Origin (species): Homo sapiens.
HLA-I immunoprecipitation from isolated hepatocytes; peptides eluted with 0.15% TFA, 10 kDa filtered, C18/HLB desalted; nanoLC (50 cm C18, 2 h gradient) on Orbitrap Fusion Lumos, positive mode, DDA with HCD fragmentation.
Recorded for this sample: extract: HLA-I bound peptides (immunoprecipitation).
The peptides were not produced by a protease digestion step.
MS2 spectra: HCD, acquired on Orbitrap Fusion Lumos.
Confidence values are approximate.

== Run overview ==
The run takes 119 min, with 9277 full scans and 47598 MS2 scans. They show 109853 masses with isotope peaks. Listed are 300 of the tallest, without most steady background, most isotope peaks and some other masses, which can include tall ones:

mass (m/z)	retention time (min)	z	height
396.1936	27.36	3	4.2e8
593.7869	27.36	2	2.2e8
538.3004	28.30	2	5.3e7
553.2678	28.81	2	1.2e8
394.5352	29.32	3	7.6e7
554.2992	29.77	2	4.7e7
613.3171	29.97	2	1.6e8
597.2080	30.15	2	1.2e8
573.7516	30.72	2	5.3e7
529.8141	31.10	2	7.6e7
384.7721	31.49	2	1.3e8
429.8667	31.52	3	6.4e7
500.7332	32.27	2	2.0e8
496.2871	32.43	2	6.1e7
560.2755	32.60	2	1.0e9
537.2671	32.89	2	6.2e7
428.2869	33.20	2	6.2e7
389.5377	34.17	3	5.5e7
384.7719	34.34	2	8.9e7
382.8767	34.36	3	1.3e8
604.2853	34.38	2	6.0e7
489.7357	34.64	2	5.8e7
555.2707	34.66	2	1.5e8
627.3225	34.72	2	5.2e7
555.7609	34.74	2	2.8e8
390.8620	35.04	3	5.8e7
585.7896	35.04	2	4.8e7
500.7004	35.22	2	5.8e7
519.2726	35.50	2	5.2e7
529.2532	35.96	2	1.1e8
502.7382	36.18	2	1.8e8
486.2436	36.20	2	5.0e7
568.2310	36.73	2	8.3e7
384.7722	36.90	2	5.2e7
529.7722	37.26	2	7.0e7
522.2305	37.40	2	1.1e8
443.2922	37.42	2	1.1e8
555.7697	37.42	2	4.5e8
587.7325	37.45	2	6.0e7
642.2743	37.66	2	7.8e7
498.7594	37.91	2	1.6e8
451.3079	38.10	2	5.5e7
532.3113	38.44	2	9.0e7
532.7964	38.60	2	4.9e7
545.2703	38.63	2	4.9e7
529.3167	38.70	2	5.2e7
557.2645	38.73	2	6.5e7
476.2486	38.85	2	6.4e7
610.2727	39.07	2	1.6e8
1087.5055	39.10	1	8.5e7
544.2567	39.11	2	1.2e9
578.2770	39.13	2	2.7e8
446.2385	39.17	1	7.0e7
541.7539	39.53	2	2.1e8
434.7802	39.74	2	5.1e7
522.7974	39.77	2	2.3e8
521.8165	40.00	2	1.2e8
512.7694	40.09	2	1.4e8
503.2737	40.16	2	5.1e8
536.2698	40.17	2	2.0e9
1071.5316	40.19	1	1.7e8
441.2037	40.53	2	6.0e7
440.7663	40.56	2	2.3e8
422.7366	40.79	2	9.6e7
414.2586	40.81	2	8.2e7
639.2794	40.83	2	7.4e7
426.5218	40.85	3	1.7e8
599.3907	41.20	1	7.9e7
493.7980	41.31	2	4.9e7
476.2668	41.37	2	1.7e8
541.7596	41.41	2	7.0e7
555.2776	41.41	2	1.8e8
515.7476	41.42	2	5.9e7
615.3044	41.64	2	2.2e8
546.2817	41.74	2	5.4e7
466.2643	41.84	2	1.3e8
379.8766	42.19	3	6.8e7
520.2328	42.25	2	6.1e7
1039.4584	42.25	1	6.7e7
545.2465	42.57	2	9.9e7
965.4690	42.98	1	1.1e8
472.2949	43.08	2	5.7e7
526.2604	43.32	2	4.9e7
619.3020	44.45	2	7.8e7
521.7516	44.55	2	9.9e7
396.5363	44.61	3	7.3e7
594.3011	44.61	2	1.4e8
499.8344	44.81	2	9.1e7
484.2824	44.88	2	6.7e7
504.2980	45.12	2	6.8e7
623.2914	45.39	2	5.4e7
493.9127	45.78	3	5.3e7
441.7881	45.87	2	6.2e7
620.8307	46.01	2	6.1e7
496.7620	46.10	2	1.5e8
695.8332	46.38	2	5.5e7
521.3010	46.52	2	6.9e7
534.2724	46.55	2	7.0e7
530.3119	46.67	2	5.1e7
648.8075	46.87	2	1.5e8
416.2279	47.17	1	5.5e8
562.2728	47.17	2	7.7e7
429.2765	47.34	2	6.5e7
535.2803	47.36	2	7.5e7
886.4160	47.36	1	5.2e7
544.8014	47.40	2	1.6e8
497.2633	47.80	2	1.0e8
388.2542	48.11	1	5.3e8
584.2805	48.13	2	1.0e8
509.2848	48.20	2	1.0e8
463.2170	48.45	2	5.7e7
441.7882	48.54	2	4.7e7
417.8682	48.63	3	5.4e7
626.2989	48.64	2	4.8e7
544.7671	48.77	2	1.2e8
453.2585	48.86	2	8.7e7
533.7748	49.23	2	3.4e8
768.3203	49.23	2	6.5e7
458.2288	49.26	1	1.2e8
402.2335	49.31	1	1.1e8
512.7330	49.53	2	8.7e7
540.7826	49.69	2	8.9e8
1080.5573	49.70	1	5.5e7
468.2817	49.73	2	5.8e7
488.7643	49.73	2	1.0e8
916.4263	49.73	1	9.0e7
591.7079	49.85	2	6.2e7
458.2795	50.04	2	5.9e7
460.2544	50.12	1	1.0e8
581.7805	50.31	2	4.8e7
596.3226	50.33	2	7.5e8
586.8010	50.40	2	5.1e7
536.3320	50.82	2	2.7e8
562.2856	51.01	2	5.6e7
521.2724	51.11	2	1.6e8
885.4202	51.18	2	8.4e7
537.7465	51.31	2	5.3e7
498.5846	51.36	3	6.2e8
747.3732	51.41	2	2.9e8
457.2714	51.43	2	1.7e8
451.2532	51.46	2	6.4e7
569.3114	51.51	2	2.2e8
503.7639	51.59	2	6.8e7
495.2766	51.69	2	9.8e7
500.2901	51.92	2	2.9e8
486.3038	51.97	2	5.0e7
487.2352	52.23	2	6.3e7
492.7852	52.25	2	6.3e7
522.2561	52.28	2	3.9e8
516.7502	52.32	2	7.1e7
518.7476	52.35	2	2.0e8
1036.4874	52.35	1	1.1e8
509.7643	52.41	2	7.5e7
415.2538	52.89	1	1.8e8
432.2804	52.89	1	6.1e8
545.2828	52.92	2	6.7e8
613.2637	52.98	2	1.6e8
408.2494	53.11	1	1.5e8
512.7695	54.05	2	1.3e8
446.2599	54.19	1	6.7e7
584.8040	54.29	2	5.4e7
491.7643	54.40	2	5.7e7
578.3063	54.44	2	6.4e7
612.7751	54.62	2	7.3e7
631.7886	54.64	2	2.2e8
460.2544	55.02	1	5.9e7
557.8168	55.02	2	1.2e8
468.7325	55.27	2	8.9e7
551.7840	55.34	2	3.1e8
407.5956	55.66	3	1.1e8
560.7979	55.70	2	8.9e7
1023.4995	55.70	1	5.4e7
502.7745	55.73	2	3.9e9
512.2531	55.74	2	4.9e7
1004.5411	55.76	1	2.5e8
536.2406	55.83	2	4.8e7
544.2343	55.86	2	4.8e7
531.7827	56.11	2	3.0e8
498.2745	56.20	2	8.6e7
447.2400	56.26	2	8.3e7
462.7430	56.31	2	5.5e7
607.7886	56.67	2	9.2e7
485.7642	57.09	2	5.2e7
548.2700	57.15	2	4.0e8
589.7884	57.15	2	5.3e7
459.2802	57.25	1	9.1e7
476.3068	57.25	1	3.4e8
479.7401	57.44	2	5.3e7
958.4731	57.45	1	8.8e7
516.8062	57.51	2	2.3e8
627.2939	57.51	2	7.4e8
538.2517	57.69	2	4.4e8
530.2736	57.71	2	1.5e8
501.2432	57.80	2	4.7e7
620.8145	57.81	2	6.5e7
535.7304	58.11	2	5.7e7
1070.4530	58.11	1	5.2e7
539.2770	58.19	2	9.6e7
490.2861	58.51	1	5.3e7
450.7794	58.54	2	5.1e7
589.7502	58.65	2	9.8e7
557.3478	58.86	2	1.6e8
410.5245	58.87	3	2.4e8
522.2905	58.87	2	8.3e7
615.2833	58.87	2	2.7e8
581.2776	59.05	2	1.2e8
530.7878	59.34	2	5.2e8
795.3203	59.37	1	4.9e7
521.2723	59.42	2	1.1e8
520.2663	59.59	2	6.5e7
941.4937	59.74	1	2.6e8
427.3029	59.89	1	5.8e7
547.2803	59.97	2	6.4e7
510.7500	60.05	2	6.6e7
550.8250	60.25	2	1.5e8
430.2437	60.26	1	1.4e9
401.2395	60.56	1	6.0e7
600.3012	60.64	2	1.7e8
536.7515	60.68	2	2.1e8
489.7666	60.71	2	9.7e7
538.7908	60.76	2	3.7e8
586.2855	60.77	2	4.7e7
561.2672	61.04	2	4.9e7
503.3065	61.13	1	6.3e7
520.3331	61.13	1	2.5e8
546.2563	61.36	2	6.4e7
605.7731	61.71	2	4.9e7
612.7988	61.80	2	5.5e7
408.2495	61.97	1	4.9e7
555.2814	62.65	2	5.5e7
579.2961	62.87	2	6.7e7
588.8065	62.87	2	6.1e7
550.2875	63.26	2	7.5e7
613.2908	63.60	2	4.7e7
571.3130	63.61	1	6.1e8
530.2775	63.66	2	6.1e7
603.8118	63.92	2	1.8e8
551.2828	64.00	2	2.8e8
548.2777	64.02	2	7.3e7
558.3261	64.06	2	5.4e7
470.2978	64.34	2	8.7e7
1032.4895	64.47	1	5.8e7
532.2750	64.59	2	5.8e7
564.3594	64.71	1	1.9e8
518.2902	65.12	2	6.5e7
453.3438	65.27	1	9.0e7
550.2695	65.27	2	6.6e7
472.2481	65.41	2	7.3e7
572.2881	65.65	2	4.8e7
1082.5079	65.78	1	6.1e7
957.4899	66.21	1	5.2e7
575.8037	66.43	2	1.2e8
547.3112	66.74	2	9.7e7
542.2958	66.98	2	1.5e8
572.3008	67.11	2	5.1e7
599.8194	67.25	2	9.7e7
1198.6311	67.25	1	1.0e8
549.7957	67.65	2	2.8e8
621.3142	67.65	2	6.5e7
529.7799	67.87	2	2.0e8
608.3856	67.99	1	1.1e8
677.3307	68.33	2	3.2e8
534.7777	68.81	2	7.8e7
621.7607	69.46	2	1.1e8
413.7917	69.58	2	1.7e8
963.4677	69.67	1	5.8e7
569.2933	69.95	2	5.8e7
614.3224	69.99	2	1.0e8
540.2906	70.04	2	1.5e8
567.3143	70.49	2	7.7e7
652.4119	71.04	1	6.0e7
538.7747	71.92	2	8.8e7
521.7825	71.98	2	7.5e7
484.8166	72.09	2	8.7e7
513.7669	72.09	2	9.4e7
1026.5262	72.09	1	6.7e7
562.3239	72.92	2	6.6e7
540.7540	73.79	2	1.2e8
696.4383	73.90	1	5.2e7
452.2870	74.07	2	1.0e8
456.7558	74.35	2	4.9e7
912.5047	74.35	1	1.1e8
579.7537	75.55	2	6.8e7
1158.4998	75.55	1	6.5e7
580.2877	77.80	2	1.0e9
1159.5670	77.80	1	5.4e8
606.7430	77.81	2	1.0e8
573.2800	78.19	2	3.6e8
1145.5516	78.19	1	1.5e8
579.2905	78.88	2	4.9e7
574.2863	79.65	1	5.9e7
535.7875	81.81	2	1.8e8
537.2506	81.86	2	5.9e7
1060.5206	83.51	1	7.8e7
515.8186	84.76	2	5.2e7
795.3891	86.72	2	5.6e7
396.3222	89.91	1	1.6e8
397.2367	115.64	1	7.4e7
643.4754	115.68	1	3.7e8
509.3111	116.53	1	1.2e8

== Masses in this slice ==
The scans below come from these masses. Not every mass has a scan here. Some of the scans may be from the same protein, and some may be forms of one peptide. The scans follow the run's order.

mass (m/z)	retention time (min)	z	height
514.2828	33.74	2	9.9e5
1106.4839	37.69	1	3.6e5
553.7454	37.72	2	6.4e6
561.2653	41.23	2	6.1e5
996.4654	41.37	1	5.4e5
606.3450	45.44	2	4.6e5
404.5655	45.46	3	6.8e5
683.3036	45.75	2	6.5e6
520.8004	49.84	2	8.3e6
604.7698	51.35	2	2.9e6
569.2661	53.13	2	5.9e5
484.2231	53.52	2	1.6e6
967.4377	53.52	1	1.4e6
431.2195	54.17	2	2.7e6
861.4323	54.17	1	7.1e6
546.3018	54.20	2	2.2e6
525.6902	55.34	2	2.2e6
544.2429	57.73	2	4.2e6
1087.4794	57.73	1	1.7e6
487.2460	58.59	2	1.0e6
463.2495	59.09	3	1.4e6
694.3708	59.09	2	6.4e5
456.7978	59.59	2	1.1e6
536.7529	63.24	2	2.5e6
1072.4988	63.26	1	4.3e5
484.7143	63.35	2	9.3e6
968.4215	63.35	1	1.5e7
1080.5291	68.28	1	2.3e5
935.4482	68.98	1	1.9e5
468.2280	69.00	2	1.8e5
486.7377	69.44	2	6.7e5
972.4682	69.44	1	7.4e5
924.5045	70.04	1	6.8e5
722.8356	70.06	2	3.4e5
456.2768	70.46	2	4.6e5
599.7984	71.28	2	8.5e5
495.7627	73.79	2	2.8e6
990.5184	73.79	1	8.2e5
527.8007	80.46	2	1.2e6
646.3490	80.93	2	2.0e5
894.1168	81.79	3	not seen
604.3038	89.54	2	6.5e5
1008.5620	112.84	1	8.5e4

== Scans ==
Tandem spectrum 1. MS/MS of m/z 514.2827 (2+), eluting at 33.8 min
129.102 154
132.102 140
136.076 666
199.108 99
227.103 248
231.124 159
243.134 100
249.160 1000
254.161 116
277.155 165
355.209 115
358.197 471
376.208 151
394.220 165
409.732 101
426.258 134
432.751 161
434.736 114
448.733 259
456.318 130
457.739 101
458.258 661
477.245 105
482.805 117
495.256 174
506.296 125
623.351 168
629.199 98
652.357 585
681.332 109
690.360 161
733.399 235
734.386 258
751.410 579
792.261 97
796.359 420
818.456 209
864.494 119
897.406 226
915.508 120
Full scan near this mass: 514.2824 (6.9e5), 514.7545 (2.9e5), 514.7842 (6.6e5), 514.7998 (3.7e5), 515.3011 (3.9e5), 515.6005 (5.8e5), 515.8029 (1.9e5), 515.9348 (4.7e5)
Peak identities:
y1: 132.102
Imm-Y: 136.076
PE-CO internal: 199.108
PE internal: 227.103
y2-H2O: 243.134
a2: 249.160
b2: 277.155
y3: 358.197
y6^2: 376.208
QKH internal: 394.220
y7^2: 432.751
b7^2: 448.733
y4-H2O: 477.245
y4: 495.256
y5: 623.351
b5-H2O: 652.357
y6-H2O: 733.399
y6-NH3: 734.386
y6: 751.410
y7: 864.494
Suggested sequence: YIQKHPEL
Certainty: secure
Alternative assignments: none close
From: Nucleolar transcription factor 1 (UBTF, P17480)

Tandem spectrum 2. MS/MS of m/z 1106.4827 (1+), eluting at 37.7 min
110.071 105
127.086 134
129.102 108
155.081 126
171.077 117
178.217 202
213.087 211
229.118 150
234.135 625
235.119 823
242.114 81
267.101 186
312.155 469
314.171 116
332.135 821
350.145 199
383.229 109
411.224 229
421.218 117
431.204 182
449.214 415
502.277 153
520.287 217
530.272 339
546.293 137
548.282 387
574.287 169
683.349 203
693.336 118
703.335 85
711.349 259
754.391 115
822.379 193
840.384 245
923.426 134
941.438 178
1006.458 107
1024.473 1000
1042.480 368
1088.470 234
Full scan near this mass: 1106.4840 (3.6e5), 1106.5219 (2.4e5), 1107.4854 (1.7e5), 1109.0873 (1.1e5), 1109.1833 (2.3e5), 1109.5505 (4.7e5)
Peak identities:
Imm-H: 110.071
b2: 235.119
y2: 267.101
PDV internal: 312.155
DVV internal: 314.171
b3: 350.145
PDVV internal: 411.224
a4: 421.218
b4-H2O: 431.204
b4: 449.214
a5: 520.287
b5-H2O: 530.272
b5: 548.282
PDVVY internal: 574.287
a6: 683.349
b6-H2O: 693.336
b6: 711.349
b7-H2O: 822.379
b7: 840.384
b8-H2O: 923.426
b8: 941.438
prec-CH4SO: 1042.480
prec-H2O: 1088.470
Suggested sequence: HPDVVYETM(+15.99)
Certainty: secure
Alternative assignments: none close
From: DCC-interacting protein 13-alpha (APPL1, Q9UKG1)

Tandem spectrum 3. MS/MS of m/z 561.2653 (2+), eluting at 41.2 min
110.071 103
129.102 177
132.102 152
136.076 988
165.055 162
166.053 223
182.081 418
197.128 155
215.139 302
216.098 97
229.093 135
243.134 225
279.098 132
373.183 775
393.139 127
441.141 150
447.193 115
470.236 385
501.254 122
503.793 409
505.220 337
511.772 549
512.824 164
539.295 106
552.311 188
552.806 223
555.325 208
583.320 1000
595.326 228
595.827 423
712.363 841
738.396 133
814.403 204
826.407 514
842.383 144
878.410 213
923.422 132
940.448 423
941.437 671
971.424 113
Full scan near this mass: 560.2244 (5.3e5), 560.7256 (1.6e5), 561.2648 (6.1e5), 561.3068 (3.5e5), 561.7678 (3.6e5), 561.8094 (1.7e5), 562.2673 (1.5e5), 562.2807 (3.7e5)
Peak identities:
Imm-Y: 136.076
y1: 182.081
LE-CO internal: 215.139
NN internal: 229.093
LE internal: 243.134
y2-NH3: 279.098
b3: 373.183
y3-NH3: 393.139
b4: 470.236
a5: 555.325
b5: 583.320
b6: 712.363
b7: 826.407
b8-NH3: 923.422
b8: 940.448
Suggested sequence: RTDPLENNY
Certainty: secure
Alternative assignments: none close
From: RNA-binding protein 26 (RBM26, Q5T8P6)

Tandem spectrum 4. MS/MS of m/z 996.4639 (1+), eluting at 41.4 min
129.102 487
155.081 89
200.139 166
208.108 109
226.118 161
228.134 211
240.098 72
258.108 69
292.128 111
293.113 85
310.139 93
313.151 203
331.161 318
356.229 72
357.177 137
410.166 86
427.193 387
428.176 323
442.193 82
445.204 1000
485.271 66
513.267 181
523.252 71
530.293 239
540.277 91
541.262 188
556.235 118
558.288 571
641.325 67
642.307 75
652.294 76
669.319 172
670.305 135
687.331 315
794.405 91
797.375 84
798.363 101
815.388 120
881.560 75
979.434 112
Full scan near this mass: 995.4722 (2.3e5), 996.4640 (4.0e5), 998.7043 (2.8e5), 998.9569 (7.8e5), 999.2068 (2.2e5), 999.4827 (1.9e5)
Peak identities:
NI-CO internal: 200.139
NI internal: 228.134
EQ-H2O internal: 240.098
EQ internal: 258.108
y2-H2O: 292.128
y2: 310.139
b3: 331.161
KNI internal: 356.229
NIE internal: 357.177
b4-H2O: 427.193
b4-NH3: 428.176
b4: 445.204
KNIE internal: 485.271
a5: 530.293
b5-H2O: 540.277
b5-NH3: 541.262
b5: 558.288
b6-H2O: 669.319
b6-NH3: 670.305
b6: 687.331
y6: 794.405
b7-H2O: 797.375
b7-NH3: 798.363
b7: 815.388
prec-NH3: 979.434
Suggested sequence: SDKNIEQY
Certainty: secure
Alternative assignments: none close
From: UAP56-interacting factor (FYTTD1, Q96QD9)

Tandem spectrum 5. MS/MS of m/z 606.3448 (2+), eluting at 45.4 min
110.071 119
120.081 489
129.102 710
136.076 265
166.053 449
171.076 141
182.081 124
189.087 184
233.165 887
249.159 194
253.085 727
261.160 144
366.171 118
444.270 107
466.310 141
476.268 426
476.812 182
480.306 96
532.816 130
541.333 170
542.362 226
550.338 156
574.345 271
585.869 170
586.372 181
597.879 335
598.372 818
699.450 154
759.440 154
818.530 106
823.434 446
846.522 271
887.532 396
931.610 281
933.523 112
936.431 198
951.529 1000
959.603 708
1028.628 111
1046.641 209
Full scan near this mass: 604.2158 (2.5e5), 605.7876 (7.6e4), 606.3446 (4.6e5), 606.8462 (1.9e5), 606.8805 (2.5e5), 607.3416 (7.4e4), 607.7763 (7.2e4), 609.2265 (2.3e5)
Peak identities:
Imm-F: 120.081
y1: 166.053
y2-CH4SO: 189.087
a2: 233.165
y2: 253.085
b2: 261.160
y3: 366.171
y8-CH4SO^2: 444.270
y8^2: 476.268
b8^2: 480.306
y9^2: 532.816
prec-CH4SO^2: 574.345
y7-CH4SO: 759.440
a7: 818.530
y7: 823.434
b7: 846.522
y8-CH4SO: 887.532
a8: 931.610
y8-H2O: 933.523
y8: 951.529
b8: 959.603
b9-H2O: 1028.628
b9: 1046.641
Suggested sequence: FIKTRSLISM(+15.99)
Certainty: secure
Alternative assignments: none close
From: Translin-associated protein X (TSNAX, Q99598)

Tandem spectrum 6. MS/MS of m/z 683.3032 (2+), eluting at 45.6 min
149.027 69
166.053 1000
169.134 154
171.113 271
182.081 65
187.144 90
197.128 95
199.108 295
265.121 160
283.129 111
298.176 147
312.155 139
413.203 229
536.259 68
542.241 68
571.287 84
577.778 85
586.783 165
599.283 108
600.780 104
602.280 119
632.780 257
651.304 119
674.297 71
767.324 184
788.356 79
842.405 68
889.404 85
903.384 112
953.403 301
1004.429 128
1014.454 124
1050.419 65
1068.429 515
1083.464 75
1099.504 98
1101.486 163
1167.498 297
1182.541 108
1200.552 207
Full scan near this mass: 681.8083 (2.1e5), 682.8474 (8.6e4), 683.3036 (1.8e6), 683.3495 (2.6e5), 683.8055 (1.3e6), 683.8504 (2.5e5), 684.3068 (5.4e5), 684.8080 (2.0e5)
Peak identities:
y1: 166.053
PV-CO internal: 169.134
a2: 171.113
PV internal: 197.128
b2: 199.108
y2: 265.121
b3: 298.176
PVD internal: 312.155
b4: 413.203
b10-H2O^2: 542.241
a5: 571.287
b5: 599.283
b11^2: 600.780
y11^2: 632.780
prec-CH4SO^2: 651.304
prec-H2O^2: 674.297
y7: 767.324
b7: 842.405
y8-CH4SO: 889.404
y8: 953.403
y9-CH4SO: 1004.429
b9: 1014.454
y9-H2O: 1050.419
y9: 1068.429
b10: 1101.486
y10: 1167.498
b11-H2O: 1182.541
b11: 1200.552
Suggested sequence: TPVDWKDGDSVM(+15.99)
Certainty: secure
Alternative assignments: none close
From: Peroxiredoxin-6 (PRDX6, P30041)

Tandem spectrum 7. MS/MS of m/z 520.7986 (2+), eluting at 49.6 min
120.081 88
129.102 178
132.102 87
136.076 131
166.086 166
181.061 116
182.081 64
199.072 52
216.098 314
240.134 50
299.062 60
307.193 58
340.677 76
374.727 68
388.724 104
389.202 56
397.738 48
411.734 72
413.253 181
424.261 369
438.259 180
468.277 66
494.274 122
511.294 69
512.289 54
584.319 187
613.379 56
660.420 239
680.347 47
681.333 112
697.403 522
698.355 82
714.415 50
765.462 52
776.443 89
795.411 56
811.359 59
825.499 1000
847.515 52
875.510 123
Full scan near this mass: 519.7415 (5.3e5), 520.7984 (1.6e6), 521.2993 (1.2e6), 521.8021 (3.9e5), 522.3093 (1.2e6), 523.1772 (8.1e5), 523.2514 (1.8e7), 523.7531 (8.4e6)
Peak identities:
Imm-F: 120.081
Imm-Y: 136.076
y1: 166.086
b2-NH3: 199.072
b2: 216.098
b5^2: 307.193
b6^2: 388.724
y6^2: 413.253
b7^2: 438.259
prec-NH3^2: 512.289
y4: 584.319
b5: 613.379
y5: 697.403
b6: 776.443
y6: 825.499
a7: 847.515
b7: 875.510
Suggested sequence: SQKIRYVF
Certainty: secure
Alternative assignments: none close
From: BCL2/adenovirus E1B 19 kDa protein-interacting protein 2 (BNIP2, Q12982)

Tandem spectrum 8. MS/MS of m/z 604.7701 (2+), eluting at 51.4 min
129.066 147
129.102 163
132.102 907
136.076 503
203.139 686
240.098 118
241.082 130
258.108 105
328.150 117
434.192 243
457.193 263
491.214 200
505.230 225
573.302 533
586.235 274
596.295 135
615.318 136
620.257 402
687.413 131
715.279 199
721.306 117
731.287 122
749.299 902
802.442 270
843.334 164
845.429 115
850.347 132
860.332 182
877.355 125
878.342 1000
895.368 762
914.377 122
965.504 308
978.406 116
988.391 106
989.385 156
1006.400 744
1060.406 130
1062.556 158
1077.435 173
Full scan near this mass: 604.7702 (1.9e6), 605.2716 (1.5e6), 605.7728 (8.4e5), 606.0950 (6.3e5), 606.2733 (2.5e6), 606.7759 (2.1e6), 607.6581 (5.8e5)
Peak identities:
y1: 132.102
Imm-Y: 136.076
y2: 203.139
EQ-H2O internal: 240.098
EQ internal: 258.108
PTE internal: 328.150
PTEE internal: 457.193
b4: 491.214
PTEEE internal: 586.235
b5: 620.257
PTEEEE internal: 715.279
a6: 721.306
b6-H2O: 731.287
b6: 749.299
a7: 850.347
b7-H2O: 860.332
b7: 878.342
a8: 978.406
b8-H2O: 988.391
b8: 1006.400
b9-NH3: 1060.406
b9: 1077.435
Suggested sequence: YPTEEEEQAL
Certainty: probable
Alternative assignments: none close
From: Transmembrane protein 127 (TMEM127, O75204)

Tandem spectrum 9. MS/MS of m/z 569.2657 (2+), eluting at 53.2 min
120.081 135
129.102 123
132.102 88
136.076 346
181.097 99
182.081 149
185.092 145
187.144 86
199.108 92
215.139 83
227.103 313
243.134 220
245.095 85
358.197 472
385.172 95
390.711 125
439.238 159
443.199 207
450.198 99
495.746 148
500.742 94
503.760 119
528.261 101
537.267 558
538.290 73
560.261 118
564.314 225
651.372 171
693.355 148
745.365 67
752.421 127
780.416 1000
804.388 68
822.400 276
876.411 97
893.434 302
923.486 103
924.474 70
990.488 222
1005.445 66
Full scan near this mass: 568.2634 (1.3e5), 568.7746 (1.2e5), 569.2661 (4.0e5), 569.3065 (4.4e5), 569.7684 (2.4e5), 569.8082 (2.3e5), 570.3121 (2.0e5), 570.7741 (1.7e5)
Peak identities:
Imm-F: 120.081
y1: 132.102
b2-CH4SO: 181.097
y2-H2O: 243.134
b2: 245.095
y8^2: 495.746
prec-CH4SO^2: 537.267
prec-H2O^2: 560.261
y4: 564.314
y5: 693.355
y6-H2O: 804.388
y6: 822.400
y7-NH3: 876.411
y7: 893.434
y8: 990.488
Suggested sequence: M(+15.99)PAEEFREL
Certainty: secure
Alternative assignments: none close
From: N-lysine methyltransferase SETD6 (SETD6, Q8TBK2)

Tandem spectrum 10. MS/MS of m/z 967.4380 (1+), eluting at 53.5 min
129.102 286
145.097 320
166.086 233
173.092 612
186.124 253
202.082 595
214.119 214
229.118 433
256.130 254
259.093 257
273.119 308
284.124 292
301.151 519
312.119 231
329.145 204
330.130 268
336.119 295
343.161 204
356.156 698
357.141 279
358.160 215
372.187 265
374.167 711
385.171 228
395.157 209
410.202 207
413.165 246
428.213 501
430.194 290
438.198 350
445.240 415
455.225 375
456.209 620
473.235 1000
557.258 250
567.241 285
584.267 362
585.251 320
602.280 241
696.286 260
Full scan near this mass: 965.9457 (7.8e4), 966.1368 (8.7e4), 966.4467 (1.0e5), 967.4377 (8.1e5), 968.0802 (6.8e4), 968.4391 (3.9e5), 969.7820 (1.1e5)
Peak identities:
a2: 145.097
y1: 166.086
b2: 173.092
NV-CO internal: 186.124
SN internal: 202.082
NV internal: 214.119
VE internal: 229.118
EE internal: 259.093
ASN internal: 273.119
SNV internal: 301.151
EEA-H2O internal: 312.119
EEA internal: 330.130
NVE internal: 343.161
b4-H2O: 356.156
b4-NH3: 357.141
VEE internal: 358.160
ASNV internal: 372.187
b4: 374.167
SNVE internal: 430.194
a5: 445.240
b5-H2O: 455.225
b5-NH3: 456.209
b5: 473.235
b6-H2O: 584.267
b6-NH3: 585.251
b6: 602.280
Suggested sequence: TASNVEEAF
Certainty: secure
Alternative assignments: none close
From: Ras-related protein Rab-2A (RAB2A, P61019)

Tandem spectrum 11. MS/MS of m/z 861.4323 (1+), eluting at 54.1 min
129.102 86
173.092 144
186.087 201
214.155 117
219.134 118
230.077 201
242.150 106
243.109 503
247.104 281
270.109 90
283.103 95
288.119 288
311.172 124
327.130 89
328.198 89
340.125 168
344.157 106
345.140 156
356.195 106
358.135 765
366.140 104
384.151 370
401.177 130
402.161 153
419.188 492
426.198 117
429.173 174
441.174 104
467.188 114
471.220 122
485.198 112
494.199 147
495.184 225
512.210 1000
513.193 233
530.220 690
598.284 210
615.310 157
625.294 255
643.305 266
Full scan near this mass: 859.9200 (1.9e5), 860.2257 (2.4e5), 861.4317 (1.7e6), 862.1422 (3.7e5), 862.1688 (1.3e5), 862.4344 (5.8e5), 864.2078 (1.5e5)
Peak identities:
b2: 173.092
GQ internal: 186.087
QI-CO internal: 214.155
y2: 219.134
DGG internal: 230.077
QI internal: 242.150
GGQ internal: 243.109
b3: 288.119
b4-H2O: 327.130
b4: 345.140
GGQI internal: 356.195
DGGQ internal: 358.135
b5-H2O: 384.151
b5: 402.161
b6-H2O: 512.210
b6-NH3: 513.193
b6: 530.220
a7: 615.310
b7-H2O: 625.294
b7: 643.305
Suggested sequence: TADGGQISL
Certainty: secure
Alternative assignments: none close
From: Phospholipase ABHD3 (ABHD3, Q8WU67)

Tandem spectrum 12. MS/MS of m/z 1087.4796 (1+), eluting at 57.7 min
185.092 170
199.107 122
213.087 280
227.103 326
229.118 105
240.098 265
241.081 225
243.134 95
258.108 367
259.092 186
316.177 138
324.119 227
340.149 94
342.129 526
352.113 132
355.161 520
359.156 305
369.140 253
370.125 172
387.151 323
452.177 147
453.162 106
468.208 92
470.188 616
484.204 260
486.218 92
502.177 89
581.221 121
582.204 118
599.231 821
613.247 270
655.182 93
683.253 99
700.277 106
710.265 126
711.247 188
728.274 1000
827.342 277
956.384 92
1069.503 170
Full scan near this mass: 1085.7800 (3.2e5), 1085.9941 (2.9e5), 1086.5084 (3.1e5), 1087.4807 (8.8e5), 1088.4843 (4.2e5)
Peak identities:
a2: 185.092
PE-CO internal: 199.107
b2: 213.087
PE internal: 227.103
EV internal: 229.118
EQ-H2O internal: 240.098
EE-H2O internal: 241.081
y2-H2O: 243.134
EQ internal: 258.108
EE internal: 259.092
b3: 342.129
PEQ internal: 355.161
EQE-H2O internal: 369.140
EQE internal: 387.151
b4-H2O: 452.177
b4-NH3: 453.162
b4: 470.188
PEQE internal: 484.204
QEEV internal: 486.218
b5-H2O: 581.221
b5-NH3: 582.204
b5: 599.231
PEQEE internal: 613.247
a6: 700.277
b6-H2O: 710.265
b6-NH3: 711.247
b6: 728.274
b7: 827.342
b8: 956.384
Suggested sequence: DPEQEEVEL
Certainty: secure
Alternative assignments: none close
From: Male-enhanced antigen 1 (MEA1, Q16626)

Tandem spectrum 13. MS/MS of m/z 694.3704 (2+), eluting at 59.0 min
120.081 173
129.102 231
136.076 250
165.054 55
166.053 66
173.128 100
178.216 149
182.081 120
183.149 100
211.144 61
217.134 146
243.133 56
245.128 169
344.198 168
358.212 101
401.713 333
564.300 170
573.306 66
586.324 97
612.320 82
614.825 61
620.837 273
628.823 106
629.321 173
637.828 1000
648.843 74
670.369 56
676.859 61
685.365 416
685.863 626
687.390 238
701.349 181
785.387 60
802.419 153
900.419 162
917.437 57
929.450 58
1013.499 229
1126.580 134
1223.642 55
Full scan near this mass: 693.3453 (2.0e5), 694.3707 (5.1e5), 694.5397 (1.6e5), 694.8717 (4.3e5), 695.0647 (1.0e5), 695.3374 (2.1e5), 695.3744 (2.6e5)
Peak identities:
Imm-F: 120.081
PI-CO internal: 183.149
PI internal: 211.144
a2: 217.134
y2-H2O: 243.133
b2: 245.128
y5^2: 344.198
b3: 358.212
y6^2: 401.713
b9^2: 564.300
b5: 586.324
y10-NH3^2: 612.320
y10^2: 620.837
b10^2: 628.823
y5-NH3: 670.369
prec-H2O^2: 685.365
prec-NH3^2: 685.863
y5: 687.390
b6: 701.349
y6-NH3: 785.387
y6: 802.419
y7-NH3: 900.419
y7: 917.437
y8-NH3: 1013.499
y9-NH3: 1126.580
y10-NH3: 1223.642
Suggested sequence: FPIIDDRNREL
Certainty: secure
Alternative assignments: none close
From: Peroxiredoxin-6 (PRDX6, P30041)

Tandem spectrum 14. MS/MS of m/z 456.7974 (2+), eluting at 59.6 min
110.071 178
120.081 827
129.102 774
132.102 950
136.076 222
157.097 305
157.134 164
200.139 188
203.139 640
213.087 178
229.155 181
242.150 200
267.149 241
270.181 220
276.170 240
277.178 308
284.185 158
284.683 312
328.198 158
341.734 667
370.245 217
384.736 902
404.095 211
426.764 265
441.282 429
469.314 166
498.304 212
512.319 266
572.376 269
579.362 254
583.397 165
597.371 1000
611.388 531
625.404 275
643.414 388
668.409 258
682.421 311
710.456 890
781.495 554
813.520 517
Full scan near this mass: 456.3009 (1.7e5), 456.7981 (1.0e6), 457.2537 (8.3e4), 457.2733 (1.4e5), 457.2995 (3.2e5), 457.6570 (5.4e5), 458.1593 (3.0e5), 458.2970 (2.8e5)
Peak identities:
a2: 129.102
y1: 132.102
b2: 157.097
AK internal: 200.139
y2: 203.139
QI internal: 242.150
b3: 270.181
AKQ internal: 328.198
KQI internal: 370.245
LAKQ internal: 441.282
b5: 469.314
y5: 572.376
b6-H2O: 579.362
b6: 597.371
y6: 643.414
b7: 710.456
b8: 781.495
y8: 813.520
Suggested sequence: VGLAKQIAL
Certainty: secure
Alternative assignments: none close
From: DCC-interacting protein 13-alpha (APPL1, Q9UKG1)

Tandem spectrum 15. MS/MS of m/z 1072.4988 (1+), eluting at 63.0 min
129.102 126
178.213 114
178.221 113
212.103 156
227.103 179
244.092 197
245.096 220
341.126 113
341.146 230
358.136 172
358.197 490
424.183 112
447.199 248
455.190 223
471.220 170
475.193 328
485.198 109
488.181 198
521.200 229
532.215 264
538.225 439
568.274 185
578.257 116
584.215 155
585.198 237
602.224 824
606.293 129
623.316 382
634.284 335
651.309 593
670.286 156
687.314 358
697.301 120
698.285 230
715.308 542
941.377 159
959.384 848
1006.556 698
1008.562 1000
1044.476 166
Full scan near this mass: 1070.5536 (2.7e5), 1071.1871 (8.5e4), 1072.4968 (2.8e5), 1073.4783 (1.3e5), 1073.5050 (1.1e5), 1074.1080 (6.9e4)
Peak identities:
b2: 245.096
PNE internal: 341.146
NEN internal: 358.136
y3: 358.197
b4-CH4SO: 424.183
PNEN internal: 455.190
NENI internal: 471.220
b4: 488.181
b5-CH4SO: 538.225
PNENI internal: 568.274
b5-H2O: 584.215
b5-NH3: 585.198
b5: 602.224
b6-CH4SO: 651.309
a6: 687.314
b6-H2O: 697.301
b6-NH3: 698.285
b6: 715.308
Suggested sequence: M(+15.99)PNENIPEL
Certainty: secure
Alternative assignments: none close
From: Nuclear receptor-binding protein (NRBP1, Q9UHY1)

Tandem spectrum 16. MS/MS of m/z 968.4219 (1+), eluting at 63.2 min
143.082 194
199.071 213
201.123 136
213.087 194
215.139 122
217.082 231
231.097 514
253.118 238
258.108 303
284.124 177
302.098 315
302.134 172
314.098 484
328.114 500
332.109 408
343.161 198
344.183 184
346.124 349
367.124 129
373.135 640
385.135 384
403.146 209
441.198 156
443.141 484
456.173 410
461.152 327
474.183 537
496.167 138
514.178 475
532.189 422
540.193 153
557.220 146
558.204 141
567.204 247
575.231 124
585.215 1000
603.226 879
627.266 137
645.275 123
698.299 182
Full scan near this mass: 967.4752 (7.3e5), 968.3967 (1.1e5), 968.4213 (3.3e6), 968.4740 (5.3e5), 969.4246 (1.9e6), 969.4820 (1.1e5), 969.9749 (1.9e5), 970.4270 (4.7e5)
Peak identities:
b2: 143.082
y2: 253.118
b3: 258.108
ADD internal: 302.098
DDT-H2O internal: 314.098
DTE-H2O internal: 328.114
DDT internal: 332.109
TEI internal: 344.183
DTE internal: 346.124
b4: 373.135
ADDT internal: 403.146
b5-H2O: 456.173
DDTE internal: 461.152
b5: 474.183
a6: 575.231
b6-H2O: 585.215
b6: 603.226
b7-H2O: 698.299
Suggested sequence: AADDTEISF
Certainty: secure
Alternative assignments: none close
From: Drebrin-like protein (DBNL, Q9UJU6)

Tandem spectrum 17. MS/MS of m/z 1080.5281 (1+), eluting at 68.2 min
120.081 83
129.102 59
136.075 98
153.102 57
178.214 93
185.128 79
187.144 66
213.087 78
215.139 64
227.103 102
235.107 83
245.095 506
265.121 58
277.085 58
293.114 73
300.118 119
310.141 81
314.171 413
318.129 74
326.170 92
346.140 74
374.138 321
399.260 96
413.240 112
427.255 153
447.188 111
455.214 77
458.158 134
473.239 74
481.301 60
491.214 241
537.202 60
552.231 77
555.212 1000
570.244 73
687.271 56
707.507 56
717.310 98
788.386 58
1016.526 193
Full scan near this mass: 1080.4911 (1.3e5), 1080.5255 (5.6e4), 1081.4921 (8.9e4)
Peak identities:
Imm-Y: 136.075
b2: 185.128
y2-H2O: 293.114
b3: 314.171
PM(+15.99)E internal: 374.138
a4: 399.260
AELV internal: 413.240
b4: 427.255
y3: 458.158
y4-CH4SO: 491.214
y4-H2O: 537.202
y4: 555.212
prec-CH4SO: 1016.526
Suggested sequence: LAELVPM(+15.99)EY
Certainty: secure
Alternative assignments: none close
From: BCL2/adenovirus E1B 19 kDa protein-interacting protein 2 (BNIP2, Q12982)

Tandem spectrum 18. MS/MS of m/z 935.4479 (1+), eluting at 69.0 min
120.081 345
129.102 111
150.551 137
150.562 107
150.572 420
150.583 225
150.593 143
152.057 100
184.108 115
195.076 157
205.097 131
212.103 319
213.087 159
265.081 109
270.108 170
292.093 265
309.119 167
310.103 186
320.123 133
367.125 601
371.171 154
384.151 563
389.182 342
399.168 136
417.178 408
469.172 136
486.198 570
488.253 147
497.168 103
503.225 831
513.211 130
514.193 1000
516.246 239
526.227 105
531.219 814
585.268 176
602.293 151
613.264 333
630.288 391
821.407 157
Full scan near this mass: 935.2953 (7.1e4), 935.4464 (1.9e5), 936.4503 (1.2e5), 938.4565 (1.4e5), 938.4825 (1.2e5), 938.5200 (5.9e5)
Peak identities:
Imm-F: 120.081
a2: 184.108
GF internal: 205.097
b2: 212.103
PD internal: 213.087
PDG internal: 270.108
DGF internal: 320.123
b4-NH3: 367.125
b4: 384.151
PDGF internal: 417.178
a5: 503.225
b5-H2O: 513.211
b5-NH3: 514.193
PDGFV internal: 516.246
b5: 531.219
a6: 602.293
b6-NH3: 613.264
b6: 630.288
y8: 821.407
Suggested sequence: NPDGFVSSL
Certainty: secure
Alternative assignments: none close
From: Decapping and exoribonuclease protein (DXO, O77932)

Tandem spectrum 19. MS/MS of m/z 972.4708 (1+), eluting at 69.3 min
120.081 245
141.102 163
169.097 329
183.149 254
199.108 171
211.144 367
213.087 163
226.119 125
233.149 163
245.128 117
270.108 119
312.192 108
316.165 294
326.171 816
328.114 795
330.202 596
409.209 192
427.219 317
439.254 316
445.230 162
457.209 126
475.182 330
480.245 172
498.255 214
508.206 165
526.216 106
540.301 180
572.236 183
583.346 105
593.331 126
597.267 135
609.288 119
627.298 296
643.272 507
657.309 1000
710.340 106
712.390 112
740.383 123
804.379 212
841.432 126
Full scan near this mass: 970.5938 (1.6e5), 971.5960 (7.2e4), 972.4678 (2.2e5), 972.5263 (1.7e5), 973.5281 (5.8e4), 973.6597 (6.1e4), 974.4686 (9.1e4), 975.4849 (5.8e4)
Peak identities:
Imm-F: 120.081
a2: 141.102
b2: 169.097
y2: 233.149
y3-H2O: 312.192
b3: 316.165
PDD internal: 328.114
y3: 330.202
y4-H2O: 427.219
y4: 445.230
PFPD internal: 457.209
FPDD internal: 475.182
PDDPT internal: 526.216
PFPDD internal: 572.236
b6: 643.272
y6: 657.309
y7: 804.379
Suggested sequence: APFPDDPTL
Certainty: secure
Alternative assignments: none close
From: Astrotactin-1 (ASTN1, O14525)

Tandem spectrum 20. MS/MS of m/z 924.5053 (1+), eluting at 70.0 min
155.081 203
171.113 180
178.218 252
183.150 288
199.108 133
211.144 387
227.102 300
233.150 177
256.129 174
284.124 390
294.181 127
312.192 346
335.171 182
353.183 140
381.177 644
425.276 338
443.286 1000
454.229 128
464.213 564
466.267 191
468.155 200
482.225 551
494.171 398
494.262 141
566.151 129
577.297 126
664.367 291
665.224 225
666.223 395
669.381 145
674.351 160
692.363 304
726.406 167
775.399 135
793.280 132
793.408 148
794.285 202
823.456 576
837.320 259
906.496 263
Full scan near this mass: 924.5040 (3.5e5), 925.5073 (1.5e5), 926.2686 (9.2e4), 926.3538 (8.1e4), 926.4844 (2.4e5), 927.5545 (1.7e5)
Peak identities:
PG internal: 155.081
a2: 171.113
PL-CO internal: 183.150
b2: 199.108
PL internal: 211.144
PE internal: 227.102
y2: 233.150
b3: 256.129
GPE internal: 284.124
PLT-H2O internal: 294.181
PLT internal: 312.192
b4-H2O: 335.171
b4: 353.183
PGPE internal: 381.177
y4-H2O: 425.276
y4: 443.286
a5: 454.229
b5-H2O: 464.213
b5: 482.225
a7: 664.367
y6: 669.381
b7-H2O: 674.351
b7: 692.363
y7: 726.406
b8-H2O: 775.399
b8: 793.408
y8: 823.456
prec-H2O: 906.496
Suggested sequence: TPGPEPLTL
Certainty: secure
Alternative assignments: none close
From: Transcription factor RelB (RELB, Q01201)

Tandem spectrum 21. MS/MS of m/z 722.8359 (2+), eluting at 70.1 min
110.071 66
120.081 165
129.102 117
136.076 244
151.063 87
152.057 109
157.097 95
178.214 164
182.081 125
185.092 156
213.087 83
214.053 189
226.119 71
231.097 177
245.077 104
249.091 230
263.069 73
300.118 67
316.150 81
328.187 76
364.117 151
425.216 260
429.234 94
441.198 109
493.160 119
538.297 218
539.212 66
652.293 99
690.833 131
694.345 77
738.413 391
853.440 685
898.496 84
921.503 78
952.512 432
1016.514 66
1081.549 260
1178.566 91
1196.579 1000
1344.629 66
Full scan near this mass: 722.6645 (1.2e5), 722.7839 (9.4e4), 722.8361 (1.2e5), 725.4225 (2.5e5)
Peak identities:
Imm-Y: 136.076
y1: 182.081
b2-CH4SO: 185.092
DE internal: 245.077
b2: 249.091
M(+15.99)D internal: 263.069
b3-CH4SO: 300.118
DSL internal: 316.150
b3: 364.117
y3: 425.216
DSLL internal: 429.234
b4: 493.160
y4: 538.297
prec-CH4SO^2: 690.833
y6: 738.413
y7: 853.440
y8: 952.512
y9: 1081.549
y10-H2O: 1178.566
y10: 1196.579
Suggested sequence: TM(+15.99)DEVDSLLSRY
Certainty: secure
Alternative assignments: none close
From: Zinc finger FYVE domain-containing protein 26 (ZFYVE26, Q68DK2)

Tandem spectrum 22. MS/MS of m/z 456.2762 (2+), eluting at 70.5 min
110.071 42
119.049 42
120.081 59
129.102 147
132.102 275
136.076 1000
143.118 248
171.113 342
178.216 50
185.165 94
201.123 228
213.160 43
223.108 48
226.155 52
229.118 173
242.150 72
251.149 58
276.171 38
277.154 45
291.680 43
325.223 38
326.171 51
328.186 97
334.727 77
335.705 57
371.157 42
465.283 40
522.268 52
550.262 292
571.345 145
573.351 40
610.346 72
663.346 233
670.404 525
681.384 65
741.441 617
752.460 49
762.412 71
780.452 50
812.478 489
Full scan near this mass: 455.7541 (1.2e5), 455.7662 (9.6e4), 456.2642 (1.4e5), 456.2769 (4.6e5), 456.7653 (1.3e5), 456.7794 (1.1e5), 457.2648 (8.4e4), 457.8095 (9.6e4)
Peak identities:
y1: 132.102
a2: 143.118
b2: 171.113
y2-H2O: 213.160
b3: 242.150
y5^2: 335.705
y4: 573.351
y5: 670.404
b6: 681.384
y6: 741.441
a7: 752.460
b7: 780.452
y7: 812.478
Suggested sequence: VAAPRWVL
Certainty: secure
Alternative assignments: none close
From: Immunoglobulin heavy variable 4-4 (IGHV4-4, A0A075B6R2) (or a close relative)

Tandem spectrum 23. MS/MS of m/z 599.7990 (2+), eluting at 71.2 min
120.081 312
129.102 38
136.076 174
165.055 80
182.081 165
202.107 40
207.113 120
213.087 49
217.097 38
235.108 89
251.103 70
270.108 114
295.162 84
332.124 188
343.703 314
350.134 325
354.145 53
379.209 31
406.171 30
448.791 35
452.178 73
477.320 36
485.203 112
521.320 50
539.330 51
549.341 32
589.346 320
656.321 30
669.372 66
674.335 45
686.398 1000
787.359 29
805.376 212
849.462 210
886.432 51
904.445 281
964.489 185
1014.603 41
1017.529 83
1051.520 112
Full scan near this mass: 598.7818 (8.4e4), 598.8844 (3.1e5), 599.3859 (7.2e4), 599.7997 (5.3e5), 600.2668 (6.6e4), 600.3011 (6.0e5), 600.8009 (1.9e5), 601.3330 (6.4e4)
Peak identities:
Imm-F: 120.081
Imm-Y: 136.076
a2: 207.113
b2-H2O: 217.097
b2: 235.108
b3-H2O: 332.124
y6^2: 343.703
b3: 350.134
y3: 379.209
PPLGR internal: 521.320
y5: 589.346
y6-NH3: 669.372
y6: 686.398
y7: 849.462
y8: 964.489
y9: 1051.520
Suggested sequence: FSDYPPLGRF
Certainty: secure
Alternative assignments: none close
From: Elongation factor 1-alpha 1 (EEF1A1, P68104) (or a close relative)

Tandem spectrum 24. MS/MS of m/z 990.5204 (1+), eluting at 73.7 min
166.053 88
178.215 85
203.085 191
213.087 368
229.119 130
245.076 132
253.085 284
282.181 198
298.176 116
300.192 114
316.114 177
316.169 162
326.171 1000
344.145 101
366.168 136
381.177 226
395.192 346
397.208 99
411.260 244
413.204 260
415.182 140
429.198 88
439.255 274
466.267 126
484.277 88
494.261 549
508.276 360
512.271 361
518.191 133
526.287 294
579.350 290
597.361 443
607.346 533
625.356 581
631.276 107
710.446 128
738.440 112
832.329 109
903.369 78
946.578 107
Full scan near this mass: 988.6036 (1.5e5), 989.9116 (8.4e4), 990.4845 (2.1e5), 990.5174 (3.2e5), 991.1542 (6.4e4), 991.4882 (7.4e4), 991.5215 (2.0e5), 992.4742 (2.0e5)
Peak identities:
y1: 166.053
PD internal: 213.087
DL internal: 229.119
y2: 253.085
LSV-H2O internal: 282.181
a3: 298.176
LSV internal: 300.192
b3: 326.171
y3: 366.168
a4: 411.260
PDLS internal: 413.204
b4: 439.255
b5-H2O: 508.276
PDLSV internal: 512.271
b5: 526.287
a6: 597.361
b6-H2O: 607.346
b6: 625.356
a7: 710.446
b7: 738.440
Suggested sequence: LPDLSVISM(+15.99)
Certainty: probable
Alternative assignments: PDLSVISM(+15.99)L, outside chance
More than one peptide fits the precursor and some of the fragments.
From: Zinc finger protein 880 (ZNF880, Q6PDB4)

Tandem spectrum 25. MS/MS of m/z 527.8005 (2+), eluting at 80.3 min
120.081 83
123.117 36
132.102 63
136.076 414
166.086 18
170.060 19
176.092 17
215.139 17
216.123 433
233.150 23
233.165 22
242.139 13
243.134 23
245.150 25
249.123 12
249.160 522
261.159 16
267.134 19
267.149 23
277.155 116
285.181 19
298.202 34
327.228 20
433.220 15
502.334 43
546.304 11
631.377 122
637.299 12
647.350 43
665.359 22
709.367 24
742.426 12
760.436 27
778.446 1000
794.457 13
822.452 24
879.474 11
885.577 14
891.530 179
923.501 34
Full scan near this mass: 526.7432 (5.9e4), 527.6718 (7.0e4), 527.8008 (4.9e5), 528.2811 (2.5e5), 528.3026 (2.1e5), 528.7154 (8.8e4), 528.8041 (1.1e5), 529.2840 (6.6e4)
Peak identities:
Imm-F: 120.081
y1: 132.102
Imm-Y: 136.076
y2-H2O: 215.139
y2: 233.150
LF-CO internal: 233.165
a2: 249.160
LF internal: 261.159
b2: 277.155
FER internal: 433.220
y4: 502.334
LFER internal: 546.304
y5: 631.377
b5: 709.367
y6-H2O: 760.436
y6: 778.446
a6: 794.457
b6: 822.452
y7: 891.530
b7: 923.501
Suggested sequence: YLFERLTL
Certainty: secure
Alternative assignments: none close
From: Ferritin light chain (FTL, P02792)

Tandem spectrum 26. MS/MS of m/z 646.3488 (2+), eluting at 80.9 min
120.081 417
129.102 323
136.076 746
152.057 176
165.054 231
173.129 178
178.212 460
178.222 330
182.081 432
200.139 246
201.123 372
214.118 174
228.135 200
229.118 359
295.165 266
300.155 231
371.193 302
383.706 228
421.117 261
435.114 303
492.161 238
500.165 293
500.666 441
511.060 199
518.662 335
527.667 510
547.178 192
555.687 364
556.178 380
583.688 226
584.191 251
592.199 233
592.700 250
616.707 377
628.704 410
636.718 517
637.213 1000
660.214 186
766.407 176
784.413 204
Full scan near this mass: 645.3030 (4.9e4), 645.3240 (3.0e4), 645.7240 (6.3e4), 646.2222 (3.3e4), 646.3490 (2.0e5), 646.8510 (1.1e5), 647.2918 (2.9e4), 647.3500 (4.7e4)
Peak identities:
Imm-Y: 136.076
y1: 182.081
a2: 201.123
b2: 229.118
y2: 295.165
b3: 300.155
b4: 371.193
b8-H2O: 766.407
b8: 784.413
Suggested sequence: VEAAVNSLVNLY
Certainty: secure
Alternative assignments: none close
From: Ferritin light chain (FTL, P02792)

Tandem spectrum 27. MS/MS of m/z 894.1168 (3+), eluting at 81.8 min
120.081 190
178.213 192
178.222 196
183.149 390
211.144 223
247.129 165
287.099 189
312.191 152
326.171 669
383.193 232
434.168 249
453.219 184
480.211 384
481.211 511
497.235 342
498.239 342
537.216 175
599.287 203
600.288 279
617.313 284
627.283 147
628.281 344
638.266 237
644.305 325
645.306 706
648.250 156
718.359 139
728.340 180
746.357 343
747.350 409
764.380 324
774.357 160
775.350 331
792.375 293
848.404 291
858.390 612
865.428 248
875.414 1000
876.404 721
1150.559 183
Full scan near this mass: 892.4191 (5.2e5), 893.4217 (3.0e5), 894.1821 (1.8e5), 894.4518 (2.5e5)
Peak identities: no assignments
Suggested sequence: unassigned

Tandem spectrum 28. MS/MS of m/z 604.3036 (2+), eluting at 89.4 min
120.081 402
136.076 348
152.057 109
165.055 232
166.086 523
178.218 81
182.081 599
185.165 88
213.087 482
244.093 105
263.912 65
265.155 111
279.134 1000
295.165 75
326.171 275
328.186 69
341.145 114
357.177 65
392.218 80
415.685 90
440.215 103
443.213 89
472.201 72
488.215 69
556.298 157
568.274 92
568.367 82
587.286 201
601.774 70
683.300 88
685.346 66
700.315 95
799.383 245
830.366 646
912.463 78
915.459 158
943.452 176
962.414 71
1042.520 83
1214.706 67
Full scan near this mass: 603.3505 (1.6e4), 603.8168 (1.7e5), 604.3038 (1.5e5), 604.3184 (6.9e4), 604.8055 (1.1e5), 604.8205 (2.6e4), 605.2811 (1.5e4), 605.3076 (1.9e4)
Peak identities:
Imm-F: 120.081
y1: 166.086
y2: 265.155
DLV internal: 328.186
PDQ internal: 341.145
QDL internal: 357.177
PDQV internal: 440.215
b4: 488.215
PDQVQ internal: 568.274
b5: 587.286
PDQVQD internal: 683.300
b7: 830.366
a8: 915.459
b8: 943.452
b9: 1042.520
Suggested sequence: FPDQVQDLVF
Certainty: secure
Alternative assignments: none close
From: Dedicator of cytokinesis protein 7 (DOCK7, Q96N67)

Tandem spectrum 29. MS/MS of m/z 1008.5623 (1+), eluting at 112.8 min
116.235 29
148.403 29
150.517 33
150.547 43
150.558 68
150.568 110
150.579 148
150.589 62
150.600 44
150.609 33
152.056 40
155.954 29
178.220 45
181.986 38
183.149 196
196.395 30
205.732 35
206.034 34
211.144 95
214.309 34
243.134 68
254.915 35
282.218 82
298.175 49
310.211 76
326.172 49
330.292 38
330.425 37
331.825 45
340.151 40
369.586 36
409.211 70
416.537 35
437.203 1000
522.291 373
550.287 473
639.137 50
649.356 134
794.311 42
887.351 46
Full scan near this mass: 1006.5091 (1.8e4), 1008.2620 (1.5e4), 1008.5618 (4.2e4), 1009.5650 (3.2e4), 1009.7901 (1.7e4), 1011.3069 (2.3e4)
Peak identities:
PL-CO internal: 183.149
PL internal: 211.144
y2-H2O: 243.134
PLV internal: 310.211
LDP internal: 326.172
b3: 340.151
a4: 409.211
b4: 437.203
a5: 522.291
b5: 550.287
b6: 649.356
Suggested sequence: (-17.03)-QLDPLVVEL
Certainty: secure
Alternative assignments: none close
From: Ubiquitin carboxyl-terminal hydrolase 45 (USP45, Q70EL2)

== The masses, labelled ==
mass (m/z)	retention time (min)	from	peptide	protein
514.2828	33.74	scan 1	YIQKHPEL	UBTF
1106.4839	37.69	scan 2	HPDVVYETM(+15.99)	APPL1
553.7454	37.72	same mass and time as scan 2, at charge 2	HPDVVYETM(+15.99)	APPL1
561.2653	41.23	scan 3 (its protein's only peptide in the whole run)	RTDPLENNY	RBM26 (rests on one peptide)
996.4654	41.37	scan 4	SDKNIEQY	FYTTD1
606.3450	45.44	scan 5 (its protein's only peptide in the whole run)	FIKTRSLISM(+15.99)	TSNAX (rests on one peptide)
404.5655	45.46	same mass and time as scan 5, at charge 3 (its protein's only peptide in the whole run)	FIKTRSLISM(+15.99)	TSNAX (rests on one peptide)
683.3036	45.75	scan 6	TPVDWKDGDSVM(+15.99)	PRDX6
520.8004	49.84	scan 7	SQKIRYVF	BNIP2
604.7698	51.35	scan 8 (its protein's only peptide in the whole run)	YPTEEEEQAL	TMEM127 (rests on one peptide)
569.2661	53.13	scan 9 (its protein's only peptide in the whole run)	M(+15.99)PAEEFREL	SETD6 (rests on one peptide)
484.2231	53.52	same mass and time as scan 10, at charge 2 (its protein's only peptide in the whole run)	TASNVEEAF	RAB2A (rests on one peptide)
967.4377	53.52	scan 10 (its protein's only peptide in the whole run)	TASNVEEAF	RAB2A (rests on one peptide)
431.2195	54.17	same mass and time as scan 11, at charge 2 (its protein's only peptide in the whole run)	TADGGQISL	ABHD3 (rests on one peptide)
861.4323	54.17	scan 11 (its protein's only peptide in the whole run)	TADGGQISL	ABHD3 (rests on one peptide)
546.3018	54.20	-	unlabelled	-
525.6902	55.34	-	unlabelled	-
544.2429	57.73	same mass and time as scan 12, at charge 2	DPEQEEVEL	MEA1
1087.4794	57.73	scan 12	DPEQEEVEL	MEA1
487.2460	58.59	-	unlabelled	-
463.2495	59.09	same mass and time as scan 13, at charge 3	FPIIDDRNREL	PRDX6
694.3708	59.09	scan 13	FPIIDDRNREL	PRDX6
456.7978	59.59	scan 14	VGLAKQIAL	APPL1
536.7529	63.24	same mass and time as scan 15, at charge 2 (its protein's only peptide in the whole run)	M(+15.99)PNENIPEL	NRBP1 (rests on one peptide)
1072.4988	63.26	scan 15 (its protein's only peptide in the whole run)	M(+15.99)PNENIPEL	NRBP1 (rests on one peptide)
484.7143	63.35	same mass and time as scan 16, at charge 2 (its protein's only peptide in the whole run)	AADDTEISF	DBNL (rests on one peptide)
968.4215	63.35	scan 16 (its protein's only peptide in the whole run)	AADDTEISF	DBNL (rests on one peptide)
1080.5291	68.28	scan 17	LAELVPM(+15.99)EY	BNIP2
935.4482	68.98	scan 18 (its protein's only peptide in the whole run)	NPDGFVSSL	DXO (rests on one peptide)
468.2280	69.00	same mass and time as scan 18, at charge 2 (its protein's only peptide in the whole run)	NPDGFVSSL	DXO (rests on one peptide)
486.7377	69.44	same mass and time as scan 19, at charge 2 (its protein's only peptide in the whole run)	APFPDDPTL	ASTN1 (rests on one peptide)
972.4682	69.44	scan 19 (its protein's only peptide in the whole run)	APFPDDPTL	ASTN1 (rests on one peptide)
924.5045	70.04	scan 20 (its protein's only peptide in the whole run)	TPGPEPLTL	RELB (rests on one peptide)
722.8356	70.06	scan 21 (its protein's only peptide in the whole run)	TM(+15.99)DEVDSLLSRY	ZFYVE26 (rests on one peptide)
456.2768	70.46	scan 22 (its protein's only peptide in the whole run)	VAAPRWVL	IGHV4-4 (or a close relative) (rests on one peptide)
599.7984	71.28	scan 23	FSDYPPLGRF	EEF1A1 (or a close relative)
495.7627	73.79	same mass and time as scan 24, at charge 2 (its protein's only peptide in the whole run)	LPDLSVISM(+15.99)	ZNF880 (rests on one peptide)
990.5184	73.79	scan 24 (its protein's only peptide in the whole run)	LPDLSVISM(+15.99)	ZNF880 (rests on one peptide)
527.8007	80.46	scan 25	YLFERLTL	FTL
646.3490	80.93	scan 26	VEAAVNSLVNLY	FTL
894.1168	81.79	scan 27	unlabelled	-
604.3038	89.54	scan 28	FPDQVQDLVF	DOCK7
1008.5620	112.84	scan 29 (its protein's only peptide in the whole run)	(-17.03)-QLDPLVVEL	USP45 (rests on one peptide)

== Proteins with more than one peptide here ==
- Scans 2 and 14: 2 peptides of DCC-interacting protein 13-alpha (APPL1, Q9UKG1). These scans cover residues 517-525 and 619-627 of its 709 residues.
- Scans 6 and 13: 2 peptides of Peroxiredoxin-6 (PRDX6, P30041). These scans cover residues 100-110 and 177-188 of its 224 residues.
- Scans 7 and 17: 2 peptides of BCL2/adenovirus E1B 19 kDa protein-interacting protein 2 (BNIP2, Q12982). These scans cover residues 269-276 and 281-289 of its 314 residues.
- Scans 25 and 26: 2 peptides of Ferritin light chain (FTL, P02792). These scans cover residues 13-24 and 165-172 of its 175 residues.